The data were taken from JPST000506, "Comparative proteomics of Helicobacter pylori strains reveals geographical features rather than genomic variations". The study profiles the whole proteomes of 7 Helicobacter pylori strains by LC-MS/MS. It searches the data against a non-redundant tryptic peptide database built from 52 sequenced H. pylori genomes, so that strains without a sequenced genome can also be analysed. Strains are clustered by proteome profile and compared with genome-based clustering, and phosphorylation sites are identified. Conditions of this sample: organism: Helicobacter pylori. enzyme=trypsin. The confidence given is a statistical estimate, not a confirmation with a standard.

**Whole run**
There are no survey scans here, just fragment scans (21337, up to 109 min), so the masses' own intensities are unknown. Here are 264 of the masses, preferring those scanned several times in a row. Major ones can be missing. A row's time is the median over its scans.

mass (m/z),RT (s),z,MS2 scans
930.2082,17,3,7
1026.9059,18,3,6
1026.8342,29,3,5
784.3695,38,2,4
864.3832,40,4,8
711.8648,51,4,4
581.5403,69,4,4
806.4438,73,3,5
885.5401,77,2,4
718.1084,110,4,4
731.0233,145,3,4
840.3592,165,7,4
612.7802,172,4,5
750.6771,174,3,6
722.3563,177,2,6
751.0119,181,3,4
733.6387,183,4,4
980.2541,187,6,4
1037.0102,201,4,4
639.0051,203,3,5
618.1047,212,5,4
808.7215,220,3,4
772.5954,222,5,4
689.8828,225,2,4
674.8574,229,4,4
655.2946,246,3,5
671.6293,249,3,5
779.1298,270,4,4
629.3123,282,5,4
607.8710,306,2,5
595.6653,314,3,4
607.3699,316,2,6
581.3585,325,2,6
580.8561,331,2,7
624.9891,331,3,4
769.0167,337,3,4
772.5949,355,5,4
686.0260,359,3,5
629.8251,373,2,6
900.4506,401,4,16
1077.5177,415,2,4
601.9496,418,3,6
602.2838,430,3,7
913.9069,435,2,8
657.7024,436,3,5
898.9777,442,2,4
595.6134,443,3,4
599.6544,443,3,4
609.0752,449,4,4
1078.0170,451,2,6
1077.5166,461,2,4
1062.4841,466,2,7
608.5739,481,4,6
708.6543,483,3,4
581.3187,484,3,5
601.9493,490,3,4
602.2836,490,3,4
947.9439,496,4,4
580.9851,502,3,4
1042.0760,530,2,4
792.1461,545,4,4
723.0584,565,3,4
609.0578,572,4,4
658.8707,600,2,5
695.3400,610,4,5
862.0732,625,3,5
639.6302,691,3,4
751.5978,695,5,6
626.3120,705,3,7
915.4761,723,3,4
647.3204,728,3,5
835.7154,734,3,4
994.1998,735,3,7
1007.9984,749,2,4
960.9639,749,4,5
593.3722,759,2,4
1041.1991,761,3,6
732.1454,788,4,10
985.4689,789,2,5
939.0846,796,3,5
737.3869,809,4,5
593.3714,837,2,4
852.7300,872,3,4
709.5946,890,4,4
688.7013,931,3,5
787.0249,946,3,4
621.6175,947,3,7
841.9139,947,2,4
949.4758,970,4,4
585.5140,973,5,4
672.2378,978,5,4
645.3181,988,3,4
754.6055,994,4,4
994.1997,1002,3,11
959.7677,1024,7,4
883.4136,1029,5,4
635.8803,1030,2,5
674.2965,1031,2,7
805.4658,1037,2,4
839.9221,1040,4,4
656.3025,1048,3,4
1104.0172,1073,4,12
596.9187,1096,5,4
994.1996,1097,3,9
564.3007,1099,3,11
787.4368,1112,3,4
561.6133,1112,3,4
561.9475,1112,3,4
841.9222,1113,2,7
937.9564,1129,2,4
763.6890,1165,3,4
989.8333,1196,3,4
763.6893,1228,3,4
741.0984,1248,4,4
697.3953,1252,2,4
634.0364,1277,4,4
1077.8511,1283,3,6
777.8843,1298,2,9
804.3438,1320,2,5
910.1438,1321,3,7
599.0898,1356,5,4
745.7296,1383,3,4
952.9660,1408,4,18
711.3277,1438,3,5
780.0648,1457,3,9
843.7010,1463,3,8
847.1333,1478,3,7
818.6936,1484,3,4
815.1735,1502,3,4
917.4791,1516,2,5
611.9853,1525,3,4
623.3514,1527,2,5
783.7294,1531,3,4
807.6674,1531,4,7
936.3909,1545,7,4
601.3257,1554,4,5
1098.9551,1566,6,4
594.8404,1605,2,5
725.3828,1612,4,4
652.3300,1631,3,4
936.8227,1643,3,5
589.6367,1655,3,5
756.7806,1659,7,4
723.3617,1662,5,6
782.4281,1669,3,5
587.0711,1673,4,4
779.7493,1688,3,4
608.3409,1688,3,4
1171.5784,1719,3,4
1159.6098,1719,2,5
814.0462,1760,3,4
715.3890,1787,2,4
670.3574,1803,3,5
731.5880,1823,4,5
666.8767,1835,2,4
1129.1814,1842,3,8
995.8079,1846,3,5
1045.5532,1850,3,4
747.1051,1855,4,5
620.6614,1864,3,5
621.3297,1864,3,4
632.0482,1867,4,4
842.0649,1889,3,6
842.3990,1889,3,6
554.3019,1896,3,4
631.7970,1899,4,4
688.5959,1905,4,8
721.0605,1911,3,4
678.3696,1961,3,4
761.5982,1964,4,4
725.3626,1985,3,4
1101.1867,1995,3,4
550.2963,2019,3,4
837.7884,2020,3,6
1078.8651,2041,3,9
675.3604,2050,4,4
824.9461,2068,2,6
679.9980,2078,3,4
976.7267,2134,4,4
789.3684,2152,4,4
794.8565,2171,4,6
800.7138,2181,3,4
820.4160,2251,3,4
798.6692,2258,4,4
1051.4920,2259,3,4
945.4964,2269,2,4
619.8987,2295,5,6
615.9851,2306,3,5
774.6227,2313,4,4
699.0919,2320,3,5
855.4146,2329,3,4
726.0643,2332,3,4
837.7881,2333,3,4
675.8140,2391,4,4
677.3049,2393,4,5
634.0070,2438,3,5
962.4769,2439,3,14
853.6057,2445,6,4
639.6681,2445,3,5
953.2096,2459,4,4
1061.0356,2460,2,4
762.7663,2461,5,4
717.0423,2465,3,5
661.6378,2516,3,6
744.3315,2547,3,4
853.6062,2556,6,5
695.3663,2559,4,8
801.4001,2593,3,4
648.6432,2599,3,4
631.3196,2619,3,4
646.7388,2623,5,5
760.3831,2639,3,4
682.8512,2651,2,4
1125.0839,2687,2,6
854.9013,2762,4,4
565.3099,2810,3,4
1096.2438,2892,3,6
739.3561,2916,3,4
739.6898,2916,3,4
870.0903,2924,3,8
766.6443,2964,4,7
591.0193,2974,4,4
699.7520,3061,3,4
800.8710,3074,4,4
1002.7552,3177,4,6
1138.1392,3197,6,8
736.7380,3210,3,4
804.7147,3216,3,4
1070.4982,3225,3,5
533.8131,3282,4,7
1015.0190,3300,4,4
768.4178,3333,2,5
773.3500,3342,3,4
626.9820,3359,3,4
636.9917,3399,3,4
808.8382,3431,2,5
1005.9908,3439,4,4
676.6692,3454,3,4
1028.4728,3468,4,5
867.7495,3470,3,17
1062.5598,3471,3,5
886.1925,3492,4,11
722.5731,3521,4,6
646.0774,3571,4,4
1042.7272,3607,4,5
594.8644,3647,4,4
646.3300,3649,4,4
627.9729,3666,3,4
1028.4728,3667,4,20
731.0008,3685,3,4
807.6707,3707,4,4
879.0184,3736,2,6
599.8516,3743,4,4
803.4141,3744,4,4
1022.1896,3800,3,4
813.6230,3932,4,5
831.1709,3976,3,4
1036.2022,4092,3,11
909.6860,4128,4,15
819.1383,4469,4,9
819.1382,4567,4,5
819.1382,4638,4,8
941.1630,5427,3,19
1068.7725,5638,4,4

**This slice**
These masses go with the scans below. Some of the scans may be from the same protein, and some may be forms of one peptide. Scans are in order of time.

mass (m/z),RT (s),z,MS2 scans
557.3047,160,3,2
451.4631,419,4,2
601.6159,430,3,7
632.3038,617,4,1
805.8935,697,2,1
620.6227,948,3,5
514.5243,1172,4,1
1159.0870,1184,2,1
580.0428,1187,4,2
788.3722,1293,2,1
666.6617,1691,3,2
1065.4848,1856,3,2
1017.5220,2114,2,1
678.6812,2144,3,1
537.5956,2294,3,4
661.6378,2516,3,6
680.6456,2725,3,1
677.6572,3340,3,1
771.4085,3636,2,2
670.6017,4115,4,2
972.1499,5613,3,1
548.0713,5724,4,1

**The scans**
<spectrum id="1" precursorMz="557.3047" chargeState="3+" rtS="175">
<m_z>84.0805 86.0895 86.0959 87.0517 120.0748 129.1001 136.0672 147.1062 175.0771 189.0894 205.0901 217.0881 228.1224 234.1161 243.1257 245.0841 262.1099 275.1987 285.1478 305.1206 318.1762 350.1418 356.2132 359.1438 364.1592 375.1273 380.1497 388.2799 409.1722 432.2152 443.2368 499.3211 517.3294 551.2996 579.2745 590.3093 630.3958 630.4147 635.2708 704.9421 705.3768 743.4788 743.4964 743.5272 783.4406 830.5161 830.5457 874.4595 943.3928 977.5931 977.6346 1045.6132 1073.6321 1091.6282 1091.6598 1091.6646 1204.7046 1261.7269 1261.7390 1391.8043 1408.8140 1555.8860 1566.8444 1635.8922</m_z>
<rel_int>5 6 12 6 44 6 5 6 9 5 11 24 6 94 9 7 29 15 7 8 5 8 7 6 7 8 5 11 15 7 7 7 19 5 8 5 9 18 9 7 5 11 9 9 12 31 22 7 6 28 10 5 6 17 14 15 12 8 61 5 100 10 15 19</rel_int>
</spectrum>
Identified fragments: {"84.0805": "imm(K-NH3)", "86.0959": "imm(L/I)", "129.1001": "y1-H2O", "356.2132": "internal-LLE", "499.3211": "y4-H2O", "517.3294": "y4", "551.2996": "precursor-H2O^3+", "630.4147": "y5", "743.4964": "y6", "830.5457": "y7", "977.5931": "y8", "1073.6321": "y9-H2O", "1091.6598": "y9", "1204.7046": "y10", "1261.7390": "y11", "1391.8043": "y12-NH3", "1408.8140": "y12", "1555.8860": "y13"}
Candidate: NFFGLNFSLLEIKK
Match confidence: 99%
Not ruled out: none in contention

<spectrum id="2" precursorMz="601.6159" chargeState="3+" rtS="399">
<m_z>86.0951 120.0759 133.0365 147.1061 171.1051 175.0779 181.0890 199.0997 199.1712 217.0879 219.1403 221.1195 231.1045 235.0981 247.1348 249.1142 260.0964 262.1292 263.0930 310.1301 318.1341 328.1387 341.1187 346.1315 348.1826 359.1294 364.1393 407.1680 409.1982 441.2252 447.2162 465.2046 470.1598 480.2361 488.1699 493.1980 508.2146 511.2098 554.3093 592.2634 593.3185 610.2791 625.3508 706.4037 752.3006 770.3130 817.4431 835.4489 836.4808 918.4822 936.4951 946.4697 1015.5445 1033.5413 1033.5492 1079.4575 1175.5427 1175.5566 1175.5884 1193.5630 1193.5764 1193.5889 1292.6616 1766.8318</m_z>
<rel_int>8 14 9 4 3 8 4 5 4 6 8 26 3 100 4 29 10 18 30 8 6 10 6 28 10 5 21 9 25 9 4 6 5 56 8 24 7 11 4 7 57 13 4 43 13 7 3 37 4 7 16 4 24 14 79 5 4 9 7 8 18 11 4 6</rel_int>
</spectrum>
Identified fragments: {"86.0951": "imm(L/I)", "346.1315": "b3-H2O", "407.1680": "internal-FVC[Carbamidomethyl]", "409.1982": "y3", "447.2162": "internal-IAFD", "480.2361": "y4", "493.1980": "b4-H2O", "508.2146": "internal-TFVC[Carbamidomethyl]", "511.2098": "b4", "554.3093": "internal-PTEII", "592.2634": "b5-H2O", "593.3185": "y5", "610.2791": "b5", "625.3508": "internal-PTEIIA", "706.4037": "y6", "752.3006": "b6-H2O", "770.3130": "b6", "817.4431": "y7-H2O", "835.4489": "y7", "918.4822": "y8-H2O", "936.4951": "y8", "1015.5445": "y9-H2O", "1033.5492": "y9", "1079.4575": "b9-H2O", "1175.5884": "y10-H2O", "1193.5889": "y10", "1292.6616": "y11"}
Candidate: DFTFVC[Carbamidomethyl]PTEIIAFDK
Match confidence: 99%
Not ruled out: none in contention

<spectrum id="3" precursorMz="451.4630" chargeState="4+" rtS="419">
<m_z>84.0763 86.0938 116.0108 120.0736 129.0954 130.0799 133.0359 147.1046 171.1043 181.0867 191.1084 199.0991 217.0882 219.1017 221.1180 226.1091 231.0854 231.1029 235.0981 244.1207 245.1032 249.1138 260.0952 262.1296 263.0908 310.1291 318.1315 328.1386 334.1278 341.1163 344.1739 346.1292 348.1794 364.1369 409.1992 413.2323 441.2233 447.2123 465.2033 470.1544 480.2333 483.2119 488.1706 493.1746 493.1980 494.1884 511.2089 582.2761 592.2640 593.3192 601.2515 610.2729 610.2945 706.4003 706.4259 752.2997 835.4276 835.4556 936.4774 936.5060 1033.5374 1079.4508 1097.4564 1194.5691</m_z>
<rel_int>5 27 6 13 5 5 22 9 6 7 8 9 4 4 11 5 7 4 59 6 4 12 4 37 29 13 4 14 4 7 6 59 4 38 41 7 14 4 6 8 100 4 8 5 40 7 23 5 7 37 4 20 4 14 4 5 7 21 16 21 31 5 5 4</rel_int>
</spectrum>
The same neutral mass as scan 2, in a different charge state and at about the same time. Shared peaks include that scan's b4, y5, y7, y8 and y9.
Identified fragments: {"86.0938": "imm(L/I)", "447.2123": "precursor-NH3^4+", "511.2089": "b4", "593.3192": "y5", "610.2945": "b5", "706.4259": "y6", "752.2997": "b6-H2O", "835.4276": "y14-H2O^2+", "835.4556": "y7", "936.5060": "y8", "1033.5374": "y9", "1079.4508": "b9-H2O", "1097.4564": "b9"}
Candidate: DFTFVC[Carbamidomethyl]PTEIIAFDK
Match confidence: 99%
Not ruled out: none in contention

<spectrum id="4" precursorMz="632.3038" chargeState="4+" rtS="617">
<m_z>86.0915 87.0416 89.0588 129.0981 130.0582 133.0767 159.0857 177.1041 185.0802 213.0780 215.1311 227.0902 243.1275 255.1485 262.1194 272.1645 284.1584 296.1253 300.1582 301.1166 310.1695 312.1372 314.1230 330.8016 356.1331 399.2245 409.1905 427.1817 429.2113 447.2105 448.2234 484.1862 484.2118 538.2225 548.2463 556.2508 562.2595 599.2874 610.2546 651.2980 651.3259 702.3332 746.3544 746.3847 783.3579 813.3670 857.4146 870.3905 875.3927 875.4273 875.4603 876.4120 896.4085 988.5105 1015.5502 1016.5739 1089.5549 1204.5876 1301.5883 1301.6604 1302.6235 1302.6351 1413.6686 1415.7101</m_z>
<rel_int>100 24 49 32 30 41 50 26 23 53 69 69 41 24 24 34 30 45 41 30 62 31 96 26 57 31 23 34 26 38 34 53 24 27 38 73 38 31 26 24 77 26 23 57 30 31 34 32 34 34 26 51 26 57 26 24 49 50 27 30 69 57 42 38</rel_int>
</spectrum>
Identified fragments: {"300.1582": "internal-AIN[Deamidated]", "429.2113": "y7-H2O^2+", "556.2508": "b5", "562.2595": "y4", "651.3259": "y11^2+", "746.3847": "y6", "813.3670": "b7", "857.4146": "y7-H2O", "875.4273": "y7", "988.5105": "y8", "1089.5549": "y9", "1204.5876": "y10", "1301.6604": "y11"}
Candidate: ELSPEEQWLLPDTIEAIN[Deamidated]HYK
Match confidence: 55%
Not ruled out: none in contention

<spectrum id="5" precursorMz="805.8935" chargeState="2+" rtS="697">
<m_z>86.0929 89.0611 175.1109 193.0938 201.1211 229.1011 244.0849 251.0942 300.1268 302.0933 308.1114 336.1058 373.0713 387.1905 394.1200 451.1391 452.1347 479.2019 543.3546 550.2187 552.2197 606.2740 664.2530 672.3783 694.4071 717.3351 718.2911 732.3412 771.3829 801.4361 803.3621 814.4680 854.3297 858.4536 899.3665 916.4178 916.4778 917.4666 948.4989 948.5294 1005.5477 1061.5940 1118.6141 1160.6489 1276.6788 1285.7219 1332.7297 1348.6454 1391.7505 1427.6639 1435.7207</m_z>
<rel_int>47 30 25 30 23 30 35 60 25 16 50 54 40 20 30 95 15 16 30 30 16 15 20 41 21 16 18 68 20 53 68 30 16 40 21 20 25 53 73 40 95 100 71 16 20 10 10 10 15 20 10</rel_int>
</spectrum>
Identified fragments: {"86.0929": "imm(L/I)", "451.1391": "b3", "543.3546": "y5", "550.2187": "b4", "801.4361": "y7", "948.4989": "y8", "1061.5940": "y9", "1160.6489": "y10"}
Candidate: [Carbamidomethyl]-DYDVLFEEAIALR
Match confidence: 35%
Not ruled out: DYD[Carbamidomethyl]VLFEEAIALR [20%]; D[Carbamidomethyl]YDVLFEEAIALR [20%]

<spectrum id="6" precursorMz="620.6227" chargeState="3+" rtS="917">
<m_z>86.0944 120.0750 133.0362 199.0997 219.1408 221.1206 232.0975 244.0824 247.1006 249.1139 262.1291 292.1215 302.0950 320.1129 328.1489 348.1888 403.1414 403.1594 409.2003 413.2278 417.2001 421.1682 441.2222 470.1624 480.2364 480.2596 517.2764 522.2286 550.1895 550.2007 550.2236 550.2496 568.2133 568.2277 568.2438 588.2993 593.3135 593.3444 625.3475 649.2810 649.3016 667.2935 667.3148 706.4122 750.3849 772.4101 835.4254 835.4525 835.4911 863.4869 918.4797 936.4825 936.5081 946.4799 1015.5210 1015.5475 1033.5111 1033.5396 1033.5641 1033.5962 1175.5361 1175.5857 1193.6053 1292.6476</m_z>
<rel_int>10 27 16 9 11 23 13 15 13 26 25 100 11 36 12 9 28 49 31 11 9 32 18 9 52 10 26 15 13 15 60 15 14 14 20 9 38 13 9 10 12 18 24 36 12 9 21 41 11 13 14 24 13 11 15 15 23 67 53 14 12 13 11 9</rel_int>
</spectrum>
Relative to scan 2, this peptide measures about 57.02 Da heavier. Shared peaks include that scan's y3, y4, y6, y7, y8, y9, y10 and y11. Moved by the same mass: scan 2's b4 to 568.2438, b5 to 667.3148.
Identified fragments: {"86.0944": "imm(L/I)", "328.1489": "internal-PTE", "348.1888": "internal-TFV", "403.1594": "b3-H2O", "409.2003": "y3", "421.1682": "b3", "480.2364": "y4", "517.2764": "y9^2+", "550.2236": "b4-H2O", "568.2438": "b4", "588.2993": "y10-H2O^2+", "649.3016": "b5-H2O", "667.3148": "b5", "706.4122": "y6", "835.4254": "y14-H2O^2+", "835.4525": "y7", "918.4797": "y8-H2O", "936.5081": "y8", "1015.5475": "y9-H2O", "1033.5641": "y9", "1175.5857": "y10-H2O", "1193.6053": "y10", "1292.6476": "y11"}
Candidate: [Carbamidomethyl]-DFTFVC[Carbamidomethyl]PTEIIAFDK
Match confidence: 65%
Not ruled out: D[Carbamidomethyl]FTFVC[Carbamidomethyl]PTEIIAFDK [5%]

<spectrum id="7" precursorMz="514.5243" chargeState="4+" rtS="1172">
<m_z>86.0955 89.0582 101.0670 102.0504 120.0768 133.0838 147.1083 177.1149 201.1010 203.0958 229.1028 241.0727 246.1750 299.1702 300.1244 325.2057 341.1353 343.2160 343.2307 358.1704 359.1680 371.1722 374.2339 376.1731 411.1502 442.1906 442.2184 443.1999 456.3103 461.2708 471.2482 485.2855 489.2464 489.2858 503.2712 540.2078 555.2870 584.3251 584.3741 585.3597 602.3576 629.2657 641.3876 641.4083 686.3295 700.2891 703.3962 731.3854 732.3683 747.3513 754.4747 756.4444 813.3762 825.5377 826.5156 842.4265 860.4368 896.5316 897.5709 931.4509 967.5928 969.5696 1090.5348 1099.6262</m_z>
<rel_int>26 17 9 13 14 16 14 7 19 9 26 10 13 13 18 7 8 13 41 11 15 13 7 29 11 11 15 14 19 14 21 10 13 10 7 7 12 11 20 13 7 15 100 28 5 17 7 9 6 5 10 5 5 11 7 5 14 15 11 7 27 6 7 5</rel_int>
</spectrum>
Identified fragments: {"86.0955": "imm(L/I)", "299.1702": "internal-IGAG", "343.2307": "y3", "358.1704": "b3-H2O", "371.1722": "internal-PMAA", "456.3103": "y4", "584.3741": "y6", "602.3576": "b5", "641.4083": "y7", "703.3962": "a6", "731.3854": "b6", "754.4747": "y8", "842.4265": "b7-H2O", "860.4368": "b7", "967.5928": "y11"}
Candidate: EVFLIEEPMAAAIGAGLPVK
Match confidence: 90%
Not ruled out: none in contention

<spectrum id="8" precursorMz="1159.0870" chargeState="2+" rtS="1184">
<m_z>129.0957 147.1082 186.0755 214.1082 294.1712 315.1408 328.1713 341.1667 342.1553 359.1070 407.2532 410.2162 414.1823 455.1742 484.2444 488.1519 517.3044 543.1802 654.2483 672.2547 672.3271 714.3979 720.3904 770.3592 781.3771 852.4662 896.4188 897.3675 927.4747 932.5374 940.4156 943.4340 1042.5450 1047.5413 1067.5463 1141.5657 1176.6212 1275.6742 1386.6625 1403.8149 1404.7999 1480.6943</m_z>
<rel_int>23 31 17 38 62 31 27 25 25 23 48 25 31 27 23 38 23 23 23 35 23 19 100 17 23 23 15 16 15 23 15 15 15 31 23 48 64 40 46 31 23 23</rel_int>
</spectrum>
Identified fragments: {"720.3904": "y6", "897.3675": "b8-NH3", "932.5374": "y8", "1141.5657": "b10", "1176.6212": "y10", "1275.6742": "y11", "1403.8149": "y12", "1480.6943": "b13-H2O"}
Candidate: ALNDEELEKVEDLVNAQIFK
Match confidence: 60%
Not ruled out: none in contention

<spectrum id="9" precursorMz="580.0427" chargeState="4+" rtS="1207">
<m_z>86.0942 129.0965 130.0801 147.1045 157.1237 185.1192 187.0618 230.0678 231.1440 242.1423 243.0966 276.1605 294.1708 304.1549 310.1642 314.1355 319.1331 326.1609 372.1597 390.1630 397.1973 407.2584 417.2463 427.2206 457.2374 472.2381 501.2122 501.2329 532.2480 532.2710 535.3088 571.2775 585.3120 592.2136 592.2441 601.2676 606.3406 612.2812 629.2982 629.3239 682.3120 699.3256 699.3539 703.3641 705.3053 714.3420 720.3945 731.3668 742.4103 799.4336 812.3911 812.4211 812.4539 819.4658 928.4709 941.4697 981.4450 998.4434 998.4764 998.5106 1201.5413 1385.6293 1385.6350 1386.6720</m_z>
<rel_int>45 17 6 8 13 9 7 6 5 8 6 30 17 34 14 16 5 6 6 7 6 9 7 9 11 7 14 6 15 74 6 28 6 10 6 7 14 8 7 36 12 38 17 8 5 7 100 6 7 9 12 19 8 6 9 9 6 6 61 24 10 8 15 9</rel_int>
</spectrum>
Identified fragments: {"86.0942": "imm(L/I)", "407.2584": "y3", "703.3641": "y6-NH3", "720.3945": "y6", "819.4658": "y7", "1385.6350": "b12"}
Candidate: ALNDEELEKVEDLVNAQIFK
Match confidence: 60%
Not ruled out: none in contention

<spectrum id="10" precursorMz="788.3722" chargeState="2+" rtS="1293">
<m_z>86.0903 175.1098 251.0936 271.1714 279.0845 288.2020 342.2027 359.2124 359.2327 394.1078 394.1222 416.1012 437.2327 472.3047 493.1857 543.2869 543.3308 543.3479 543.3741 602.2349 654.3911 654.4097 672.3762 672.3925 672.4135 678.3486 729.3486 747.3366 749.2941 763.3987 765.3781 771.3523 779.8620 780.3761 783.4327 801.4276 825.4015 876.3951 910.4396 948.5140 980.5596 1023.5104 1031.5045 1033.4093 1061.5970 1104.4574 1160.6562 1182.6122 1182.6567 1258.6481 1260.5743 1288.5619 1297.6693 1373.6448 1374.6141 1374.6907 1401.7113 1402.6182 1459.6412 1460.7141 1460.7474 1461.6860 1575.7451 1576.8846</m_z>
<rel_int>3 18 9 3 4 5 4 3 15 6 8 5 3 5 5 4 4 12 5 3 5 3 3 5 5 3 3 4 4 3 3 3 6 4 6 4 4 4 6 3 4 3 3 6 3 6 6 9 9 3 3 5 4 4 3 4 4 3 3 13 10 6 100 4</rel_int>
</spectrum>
Identified fragments: {"271.1714": "y2-NH3", "288.2020": "y2", "394.1222": "b3", "493.1857": "b4", "654.3911": "y6-H2O", "672.4135": "y6", "779.8620": "precursor-NH3^2+", "1033.4093": "b8", "1104.4574": "b9", "1182.6567": "y10", "1260.5743": "a11", "1288.5619": "b11", "1297.6693": "y11", "1460.7474": "y12"}
Candidate: DYDVLFEEAIALR with a sodium ion in place of a proton (+21.982 Da); the site is not settled
Match confidence: 90%
Not ruled out: none in contention

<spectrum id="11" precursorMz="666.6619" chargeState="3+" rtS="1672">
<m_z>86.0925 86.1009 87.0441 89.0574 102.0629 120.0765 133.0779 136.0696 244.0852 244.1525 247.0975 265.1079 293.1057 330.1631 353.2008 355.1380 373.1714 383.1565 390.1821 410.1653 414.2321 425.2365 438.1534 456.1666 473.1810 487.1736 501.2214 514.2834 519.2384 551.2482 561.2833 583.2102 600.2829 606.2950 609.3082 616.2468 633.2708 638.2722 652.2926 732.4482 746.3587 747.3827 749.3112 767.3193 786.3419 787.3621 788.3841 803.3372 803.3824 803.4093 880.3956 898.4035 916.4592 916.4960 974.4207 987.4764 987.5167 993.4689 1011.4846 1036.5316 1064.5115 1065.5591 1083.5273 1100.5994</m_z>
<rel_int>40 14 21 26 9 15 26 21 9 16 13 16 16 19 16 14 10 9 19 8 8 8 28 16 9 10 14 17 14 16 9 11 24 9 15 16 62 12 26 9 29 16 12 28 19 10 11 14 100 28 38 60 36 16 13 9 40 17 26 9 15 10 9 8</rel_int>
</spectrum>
Identified fragments: {"86.0925": "imm(L/I)", "293.1057": "b2", "330.1631": "internal-LTD", "373.1714": "y3-NH3", "438.1534": "b3-H2O", "456.1666": "b3", "487.1736": "internal-NENE", "501.2214": "y4-H2O", "519.2384": "y4", "551.2482": "b4-H2O", "616.2468": "y5-NH3", "633.2708": "y5", "652.2926": "b5-H2O", "746.3587": "y6", "767.3193": "b6-H2O", "786.3419": "y7-NH3", "803.3824": "y7", "880.3956": "b7-H2O", "898.4035": "b7", "916.4592": "y8", "987.5167": "y9", "993.4689": "b8-H2O", "1011.4846": "b8", "1064.5115": "b9-H2O", "1100.5994": "y10"}
Candidate: EYYLTDLIALGINENEK
Match confidence: 90%
Not ruled out: none in contention

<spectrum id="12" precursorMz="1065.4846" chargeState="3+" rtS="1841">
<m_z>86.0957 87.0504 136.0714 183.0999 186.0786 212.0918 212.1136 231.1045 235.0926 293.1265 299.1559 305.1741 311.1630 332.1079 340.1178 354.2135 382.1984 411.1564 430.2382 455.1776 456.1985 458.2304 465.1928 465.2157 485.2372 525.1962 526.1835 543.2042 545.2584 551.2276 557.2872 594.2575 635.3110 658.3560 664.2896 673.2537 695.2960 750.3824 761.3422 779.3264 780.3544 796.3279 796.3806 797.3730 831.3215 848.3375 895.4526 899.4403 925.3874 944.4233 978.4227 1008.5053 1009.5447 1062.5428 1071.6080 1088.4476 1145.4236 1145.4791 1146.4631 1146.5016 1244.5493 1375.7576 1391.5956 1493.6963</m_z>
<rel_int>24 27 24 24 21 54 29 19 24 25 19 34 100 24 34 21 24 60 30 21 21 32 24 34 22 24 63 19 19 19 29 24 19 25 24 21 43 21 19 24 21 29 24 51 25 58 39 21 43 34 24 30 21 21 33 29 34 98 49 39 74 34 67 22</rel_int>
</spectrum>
Identified fragments: {"86.0957": "imm(L/I)", "411.1564": "b4-NH3", "465.2157": "y4", "525.1962": "b5-H2O", "526.1835": "b5-NH3", "594.2575": "y5", "673.2537": "b6-NH3", "695.2960": "y6", "779.3264": "y7-NH3", "831.3215": "b8-NH3", "848.3375": "b8", "925.3874": "y8", "944.4233": "b9-NH3", "1088.4476": "y9", "1145.4791": "y10", "1244.5493": "y11", "1391.5956": "y12", "1493.6963": "b14"}
Candidate: QNNADFSAILNAYAPNVFVGYETTEC[Carbamidomethyl]SAK
Match confidence: 90%
Not ruled out: none in contention

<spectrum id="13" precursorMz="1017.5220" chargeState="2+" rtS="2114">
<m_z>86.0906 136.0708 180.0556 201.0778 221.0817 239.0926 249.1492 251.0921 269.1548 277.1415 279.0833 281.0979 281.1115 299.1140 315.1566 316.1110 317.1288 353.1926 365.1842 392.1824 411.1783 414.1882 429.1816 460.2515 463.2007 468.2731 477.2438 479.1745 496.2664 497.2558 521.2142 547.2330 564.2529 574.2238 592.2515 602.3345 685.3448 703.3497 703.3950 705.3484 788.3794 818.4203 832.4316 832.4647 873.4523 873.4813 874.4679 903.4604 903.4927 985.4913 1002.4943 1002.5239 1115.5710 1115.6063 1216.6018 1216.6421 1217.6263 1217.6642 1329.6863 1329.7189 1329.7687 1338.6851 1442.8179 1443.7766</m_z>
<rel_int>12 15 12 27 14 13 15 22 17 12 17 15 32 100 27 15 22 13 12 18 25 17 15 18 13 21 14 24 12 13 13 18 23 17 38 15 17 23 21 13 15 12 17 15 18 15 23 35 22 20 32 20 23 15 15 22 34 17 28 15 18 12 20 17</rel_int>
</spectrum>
Identified fragments: {"592.2515": "b5", "685.3448": "y6-H2O", "703.3497": "y6", "705.3484": "b6", "818.4203": "b7", "873.4813": "y8", "985.4913": "y9-NH3", "1002.5239": "y9", "1115.6063": "y10", "1216.6421": "y11", "1329.7189": "y12", "1442.8179": "y13"}
Candidate: EAIDYLLTLEGLQDEALK
Match confidence: 90%
Not ruled out: none in contention

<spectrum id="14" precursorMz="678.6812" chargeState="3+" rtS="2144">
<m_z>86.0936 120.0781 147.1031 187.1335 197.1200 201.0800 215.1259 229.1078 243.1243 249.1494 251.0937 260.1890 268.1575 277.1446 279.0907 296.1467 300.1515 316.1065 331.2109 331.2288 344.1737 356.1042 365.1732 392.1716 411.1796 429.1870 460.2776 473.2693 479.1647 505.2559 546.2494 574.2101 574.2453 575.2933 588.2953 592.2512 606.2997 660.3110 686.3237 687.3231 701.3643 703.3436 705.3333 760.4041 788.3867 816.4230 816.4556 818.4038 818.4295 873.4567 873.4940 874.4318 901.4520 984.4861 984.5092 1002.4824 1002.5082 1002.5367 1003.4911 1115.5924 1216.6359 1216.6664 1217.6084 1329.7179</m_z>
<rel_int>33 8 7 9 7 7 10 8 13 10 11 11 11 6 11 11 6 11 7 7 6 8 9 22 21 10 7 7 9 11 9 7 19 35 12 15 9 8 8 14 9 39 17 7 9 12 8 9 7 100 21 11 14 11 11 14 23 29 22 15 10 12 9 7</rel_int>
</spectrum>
Same neutral mass as scan 13, at another charge. Shared peaks include scan 13's b5, b6, b7, y9, y10, y11 and y12.
Identified fragments: {"86.0936": "imm(L/I)", "300.1515": "internal-AID", "331.2288": "y3", "411.1796": "b4-H2O", "460.2776": "y4", "574.2453": "b5-H2O", "575.2933": "y5", "592.2512": "b5", "686.3237": "y6-NH3", "687.3231": "b6-H2O", "705.3333": "b6", "816.4556": "y7", "818.4295": "b7", "873.4567": "y8", "901.4520": "b8-H2O", "984.5092": "y9-H2O", "1002.5082": "y9", "1115.5924": "y10", "1216.6359": "y11", "1329.7179": "y12"}
Candidate: EAIDYLLTLEGLQDEALK
Match confidence: 99%
Not ruled out: none in contention

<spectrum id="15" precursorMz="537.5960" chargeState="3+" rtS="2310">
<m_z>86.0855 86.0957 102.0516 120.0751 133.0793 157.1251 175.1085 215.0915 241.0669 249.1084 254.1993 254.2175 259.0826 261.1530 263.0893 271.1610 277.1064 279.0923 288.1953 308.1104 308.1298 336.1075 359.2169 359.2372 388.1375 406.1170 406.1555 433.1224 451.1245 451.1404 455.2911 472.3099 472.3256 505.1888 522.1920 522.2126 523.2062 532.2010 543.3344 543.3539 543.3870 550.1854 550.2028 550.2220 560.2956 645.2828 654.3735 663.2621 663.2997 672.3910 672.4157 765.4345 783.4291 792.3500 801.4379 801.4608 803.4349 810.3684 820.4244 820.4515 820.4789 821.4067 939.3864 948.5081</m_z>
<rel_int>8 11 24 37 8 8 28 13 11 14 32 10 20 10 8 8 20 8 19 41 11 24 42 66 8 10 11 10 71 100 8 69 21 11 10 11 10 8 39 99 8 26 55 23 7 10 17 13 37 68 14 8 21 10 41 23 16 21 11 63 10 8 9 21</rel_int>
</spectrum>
Identified fragments: {"86.0957": "imm(L/I)", "279.0923": "b2", "288.1953": "y2", "359.2372": "y3", "406.1555": "internal-FEE", "451.1404": "b3", "455.2911": "y4-NH3", "472.3256": "y4", "522.2126": "a4", "532.2010": "b4-H2O", "543.3539": "y5", "550.2220": "b4", "645.2828": "b5-H2O", "663.2997": "b5", "672.4157": "y6", "783.4291": "y7-H2O", "792.3500": "b6-H2O", "801.4379": "y7", "810.3684": "b6", "939.3864": "b7", "948.5081": "y8"}
Candidate: DYD[Carbamidomethyl]VLFEEAIALR
Match confidence: 35%
Not ruled out: [Carbamidomethyl]-DYDVLFEEAIALR [25%]; D[Carbamidomethyl]YDVLFEEAIALR [10%]

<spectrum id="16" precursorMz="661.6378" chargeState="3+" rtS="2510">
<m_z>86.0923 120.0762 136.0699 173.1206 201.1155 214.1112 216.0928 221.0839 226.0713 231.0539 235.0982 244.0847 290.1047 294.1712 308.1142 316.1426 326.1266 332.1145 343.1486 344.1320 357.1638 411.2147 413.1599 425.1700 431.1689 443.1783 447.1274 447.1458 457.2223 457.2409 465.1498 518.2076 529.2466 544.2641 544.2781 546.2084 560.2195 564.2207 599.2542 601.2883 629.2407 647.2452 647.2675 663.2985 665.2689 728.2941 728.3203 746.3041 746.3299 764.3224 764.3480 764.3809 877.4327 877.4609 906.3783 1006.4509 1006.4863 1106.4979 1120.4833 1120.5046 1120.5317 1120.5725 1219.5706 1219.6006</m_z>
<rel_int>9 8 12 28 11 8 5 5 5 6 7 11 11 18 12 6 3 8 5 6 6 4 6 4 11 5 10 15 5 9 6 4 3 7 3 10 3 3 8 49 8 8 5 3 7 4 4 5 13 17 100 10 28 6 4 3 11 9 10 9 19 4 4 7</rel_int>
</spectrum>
Identified fragments: {"413.1599": "b4-H2O", "431.1689": "b4", "457.2409": "y3", "544.2781": "y4", "601.2883": "y5", "647.2675": "b6-H2O", "665.2689": "b6", "746.3299": "b7-H2O", "764.3480": "b7", "877.4327": "y7", "1006.4863": "y8", "1106.4979": "b10", "1120.5317": "y9", "1219.5706": "b11", "1219.6006": "y10"}
Candidate: SLDDFSVVNEIYGSYFK
Match confidence: 99%
Not ruled out: none in contention

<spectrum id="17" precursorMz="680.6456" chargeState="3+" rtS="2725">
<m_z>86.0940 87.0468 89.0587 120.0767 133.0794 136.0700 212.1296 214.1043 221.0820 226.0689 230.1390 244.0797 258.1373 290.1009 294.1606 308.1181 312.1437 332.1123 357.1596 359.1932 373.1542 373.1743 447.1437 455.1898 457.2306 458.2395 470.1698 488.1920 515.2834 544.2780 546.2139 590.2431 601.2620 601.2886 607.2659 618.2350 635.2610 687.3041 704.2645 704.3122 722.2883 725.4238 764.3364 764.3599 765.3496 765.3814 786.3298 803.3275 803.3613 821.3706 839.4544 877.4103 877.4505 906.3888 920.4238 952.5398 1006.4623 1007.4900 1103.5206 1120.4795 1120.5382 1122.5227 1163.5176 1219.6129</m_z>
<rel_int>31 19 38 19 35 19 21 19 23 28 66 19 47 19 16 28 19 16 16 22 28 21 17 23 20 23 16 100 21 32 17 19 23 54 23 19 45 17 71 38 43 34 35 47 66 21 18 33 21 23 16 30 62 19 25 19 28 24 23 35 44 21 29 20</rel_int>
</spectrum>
Against scan 16, the neutral mass is about 57.02 Da heavier. Recurring here: that scan's y4, y5, y7, y9 and y10. Shifted by that mass: that scan's b4 to 488.1920, b6 to 722.2883, b7 to 821.3706, b10 to 1163.5176.
Identified fragments: {"86.0940": "imm(L/I)", "373.1743": "b3", "455.1898": "internal-GSYF", "488.1920": "b4", "544.2780": "y4", "601.2886": "y5", "635.2610": "b5", "722.2883": "b6", "764.3599": "y6", "803.3613": "b7-H2O", "821.3706": "b7", "877.4505": "y7", "920.4238": "b8", "1103.5206": "y9-NH3", "1120.5382": "y9", "1163.5176": "b10", "1219.6129": "y10"}
Candidate: [Carbamidomethyl]-SLDDFSVVNEIYGSYFK
Match confidence: 70%
Not ruled out: none in contention

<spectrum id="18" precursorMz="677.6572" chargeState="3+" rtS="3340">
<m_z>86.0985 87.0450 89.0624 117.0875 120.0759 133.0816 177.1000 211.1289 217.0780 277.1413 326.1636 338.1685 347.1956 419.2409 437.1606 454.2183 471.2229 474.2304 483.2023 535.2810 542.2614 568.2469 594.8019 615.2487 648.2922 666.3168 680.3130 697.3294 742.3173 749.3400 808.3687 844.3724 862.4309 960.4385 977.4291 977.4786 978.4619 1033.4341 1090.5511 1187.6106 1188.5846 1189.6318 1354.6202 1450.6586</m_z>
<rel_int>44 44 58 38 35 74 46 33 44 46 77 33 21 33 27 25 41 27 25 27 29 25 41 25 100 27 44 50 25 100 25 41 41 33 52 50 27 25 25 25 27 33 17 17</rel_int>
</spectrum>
Identified fragments: {"86.0985": "imm(L/I)", "419.2409": "y3", "697.3294": "b6", "844.3724": "b7", "862.4309": "y7", "960.4385": "y8-NH3", "977.4786": "y8", "1090.5511": "y9", "1187.6106": "y10"}
Candidate: LYDTFGFPLDLTNDMLR
Match confidence: 90%
Not ruled out: none in contention

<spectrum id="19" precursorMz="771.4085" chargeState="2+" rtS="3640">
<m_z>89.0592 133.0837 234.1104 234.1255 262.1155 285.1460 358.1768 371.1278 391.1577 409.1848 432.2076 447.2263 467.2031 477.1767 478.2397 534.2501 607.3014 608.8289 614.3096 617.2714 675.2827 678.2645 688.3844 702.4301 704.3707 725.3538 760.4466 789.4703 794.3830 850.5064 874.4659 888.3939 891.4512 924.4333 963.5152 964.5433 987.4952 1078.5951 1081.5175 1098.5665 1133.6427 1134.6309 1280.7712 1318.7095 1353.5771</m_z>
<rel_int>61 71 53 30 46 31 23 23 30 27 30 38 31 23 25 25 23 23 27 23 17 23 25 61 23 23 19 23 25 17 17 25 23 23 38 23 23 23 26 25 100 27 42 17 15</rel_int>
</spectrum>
Identified fragments: {"234.1255": "a2", "262.1155": "b2", "409.1848": "b3", "702.4301": "y6", "1133.6427": "y10"}
Candidate: NFFGLNFSLLEIK
Match confidence: 90%
Not ruled out: none in contention

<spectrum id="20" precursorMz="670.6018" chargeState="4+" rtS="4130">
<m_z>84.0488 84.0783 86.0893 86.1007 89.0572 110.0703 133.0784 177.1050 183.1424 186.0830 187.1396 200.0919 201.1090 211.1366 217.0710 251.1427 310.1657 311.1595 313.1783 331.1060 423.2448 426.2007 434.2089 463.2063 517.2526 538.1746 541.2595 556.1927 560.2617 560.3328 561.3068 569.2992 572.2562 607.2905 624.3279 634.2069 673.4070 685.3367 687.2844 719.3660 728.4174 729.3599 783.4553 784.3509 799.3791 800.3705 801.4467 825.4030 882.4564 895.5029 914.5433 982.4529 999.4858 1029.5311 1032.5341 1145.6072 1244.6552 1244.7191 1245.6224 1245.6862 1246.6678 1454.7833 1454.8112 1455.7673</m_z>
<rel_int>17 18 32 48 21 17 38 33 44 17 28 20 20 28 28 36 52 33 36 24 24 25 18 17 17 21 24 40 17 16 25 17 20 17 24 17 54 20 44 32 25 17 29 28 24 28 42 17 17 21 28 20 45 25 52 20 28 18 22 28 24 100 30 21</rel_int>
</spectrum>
Identified fragments: {"110.0703": "imm(H)", "541.2595": "internal-PISQD", "556.1927": "b5-H2O", "673.4070": "y5", "687.2844": "b6", "800.3705": "b7", "801.4467": "y6", "914.5433": "y7", "982.4529": "b9-NH3", "999.4858": "b9", "1244.6552": "y10", "1454.8112": "y12"}
Candidate: DENNTLIQALIPISQDLQIHIYK
Match confidence: 90%
Not ruled out: none in contention

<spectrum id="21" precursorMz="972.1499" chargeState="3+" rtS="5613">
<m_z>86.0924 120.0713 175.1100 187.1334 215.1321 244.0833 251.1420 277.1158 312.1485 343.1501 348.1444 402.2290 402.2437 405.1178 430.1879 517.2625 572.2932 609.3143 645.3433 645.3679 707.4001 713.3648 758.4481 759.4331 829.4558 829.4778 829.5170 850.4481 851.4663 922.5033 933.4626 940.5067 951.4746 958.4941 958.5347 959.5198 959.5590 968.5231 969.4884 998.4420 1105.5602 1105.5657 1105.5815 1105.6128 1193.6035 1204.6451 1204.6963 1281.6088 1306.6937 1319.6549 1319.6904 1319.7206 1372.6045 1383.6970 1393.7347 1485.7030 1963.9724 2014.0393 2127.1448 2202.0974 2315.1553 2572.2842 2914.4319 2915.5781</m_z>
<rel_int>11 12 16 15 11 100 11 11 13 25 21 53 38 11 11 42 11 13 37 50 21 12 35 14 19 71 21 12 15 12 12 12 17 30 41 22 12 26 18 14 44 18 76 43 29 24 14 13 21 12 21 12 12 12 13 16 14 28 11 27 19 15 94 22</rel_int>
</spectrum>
Identified fragments: {"402.2437": "y3", "430.1879": "b4", "517.2625": "y4", "645.3433": "b12-NH3^2+", "645.3679": "y5", "713.3648": "b7", "758.4481": "y6", "829.4778": "y7", "850.4481": "b8", "933.4626": "b9-H2O", "940.5067": "y8-H2O", "951.4746": "b9", "958.5347": "y8", "1105.6128": "y9", "1193.6035": "b11", "1204.6451": "y10", "1306.6937": "b12", "1319.6904": "y11", "1393.7347": "b13", "1963.9724": "y17", "2202.0974": "y19", "2315.1553": "y20", "2572.2842": "y23"}
Candidate: DQVSGLLHTIELSSDDVFEAIKDQVR
Match confidence: 99%
Not ruled out: none in contention

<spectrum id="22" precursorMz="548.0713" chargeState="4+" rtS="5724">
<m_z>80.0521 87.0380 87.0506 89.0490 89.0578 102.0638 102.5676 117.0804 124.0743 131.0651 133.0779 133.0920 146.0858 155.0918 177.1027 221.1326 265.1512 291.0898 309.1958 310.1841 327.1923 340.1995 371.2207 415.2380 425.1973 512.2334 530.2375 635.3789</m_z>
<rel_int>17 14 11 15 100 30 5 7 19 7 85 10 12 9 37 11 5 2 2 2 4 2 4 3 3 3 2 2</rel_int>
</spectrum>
Identified fragments: -
Candidate: unidentified

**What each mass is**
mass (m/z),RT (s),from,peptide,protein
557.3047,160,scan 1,NFFGLNFSLLEIKK,alaS
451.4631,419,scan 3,DFTFVC[Carbamidomethyl]PTEIIAFDK,26 kDa antigen (Q93SI8)
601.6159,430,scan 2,DFTFVC[Carbamidomethyl]PTEIIAFDK,26 kDa antigen (Q93SI8)
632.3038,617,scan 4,ELSPEEQWLLPDTIEAIN[Deamidated]HYK (uncertain),"icd, if the peptide is right"
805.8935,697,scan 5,[Carbamidomethyl]-DYDVLFEEAIALR (only a guess),"26 kDa antigen (Q93SI8), if the peptide is right"
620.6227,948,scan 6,[Carbamidomethyl]-DFTFVC[Carbamidomethyl]PTEIIAFDK (uncertain),"26 kDa antigen (Q93SI8), if the peptide is right"
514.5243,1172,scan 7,EVFLIEEPMAAAIGAGLPVK,mreB
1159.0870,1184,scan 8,ALNDEELEKVEDLVNAQIFK (uncertain),"alaS, if the peptide is right"
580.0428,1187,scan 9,ALNDEELEKVEDLVNAQIFK (uncertain),"alaS, if the peptide is right"
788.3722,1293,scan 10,"DYDVLFEEAIALR, carrying a sodium ion in place of a proton (+21.982 Da) at an undetermined site",26 kDa antigen (Q93SI8)
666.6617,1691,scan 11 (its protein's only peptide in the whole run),EYYLTDLIALGINENEK,a variant or close relative of glmU (rests on one peptide)
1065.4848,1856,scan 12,QNNADFSAILNAYAPNVFVGYETTEC[Carbamidomethyl]SAK,alaS
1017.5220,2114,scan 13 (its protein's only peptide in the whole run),EAIDYLLTLEGLQDEALK,3-deoxy-D-manno-octulosonate 8-phosphate phosphatase KdsC (A0AAE5P0S6) (rests on one peptide)
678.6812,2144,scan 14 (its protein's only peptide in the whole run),EAIDYLLTLEGLQDEALK,3-deoxy-D-manno-octulosonate 8-phosphate phosphatase KdsC (A0AAE5P0S6) (rests on one peptide)
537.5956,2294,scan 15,DYD[Carbamidomethyl]VLFEEAIALR (only a guess),"26 kDa antigen (Q93SI8), if the peptide is right"
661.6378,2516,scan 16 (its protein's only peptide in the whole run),SLDDFSVVNEIYGSYFK,a variant or close relative of RidA family protein (A0AAE7P7Z1) (rests on one peptide)
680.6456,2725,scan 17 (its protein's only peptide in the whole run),[Carbamidomethyl]-SLDDFSVVNEIYGSYFK (uncertain),"a variant or close relative of RidA family protein (A0AAE7P7Z1), if the peptide is right (rests on one peptide)"
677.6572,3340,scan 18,LYDTFGFPLDLTNDMLR,alaS
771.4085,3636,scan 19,NFFGLNFSLLEIK,alaS
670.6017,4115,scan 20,DENNTLIQALIPISQDLQIHIYK,a variant or close relative of Metalloendopeptidase like protein (A0A377IRH3)
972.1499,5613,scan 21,DQVSGLLHTIELSSDDVFEAIKDQVR,mreB
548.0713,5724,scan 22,unknown,-

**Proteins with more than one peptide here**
- Scans 1, 12, 18 and 19: 4 peptides of Alanine--tRNA ligase (alaS, P56452). These scans cover residues 385-401, 431-459 and 518-531 of its 847 residues. Scans 8 and 9 may belong here too.
- Scans 2, 3 and 10: 2 peptides of 26 kDa antigen (F7218_02555, Q93SI8). These scans cover residues 44-58 and 112-124 of its 198 residues. Scans 5, 6 and 15 may belong here too.
- Scans 7 and 21: 2 peptides of Cell shape-determining protein MreB (mreB, A0A2A6WC03). These scans cover residues 138-157 and 241-266 of its 347 residues.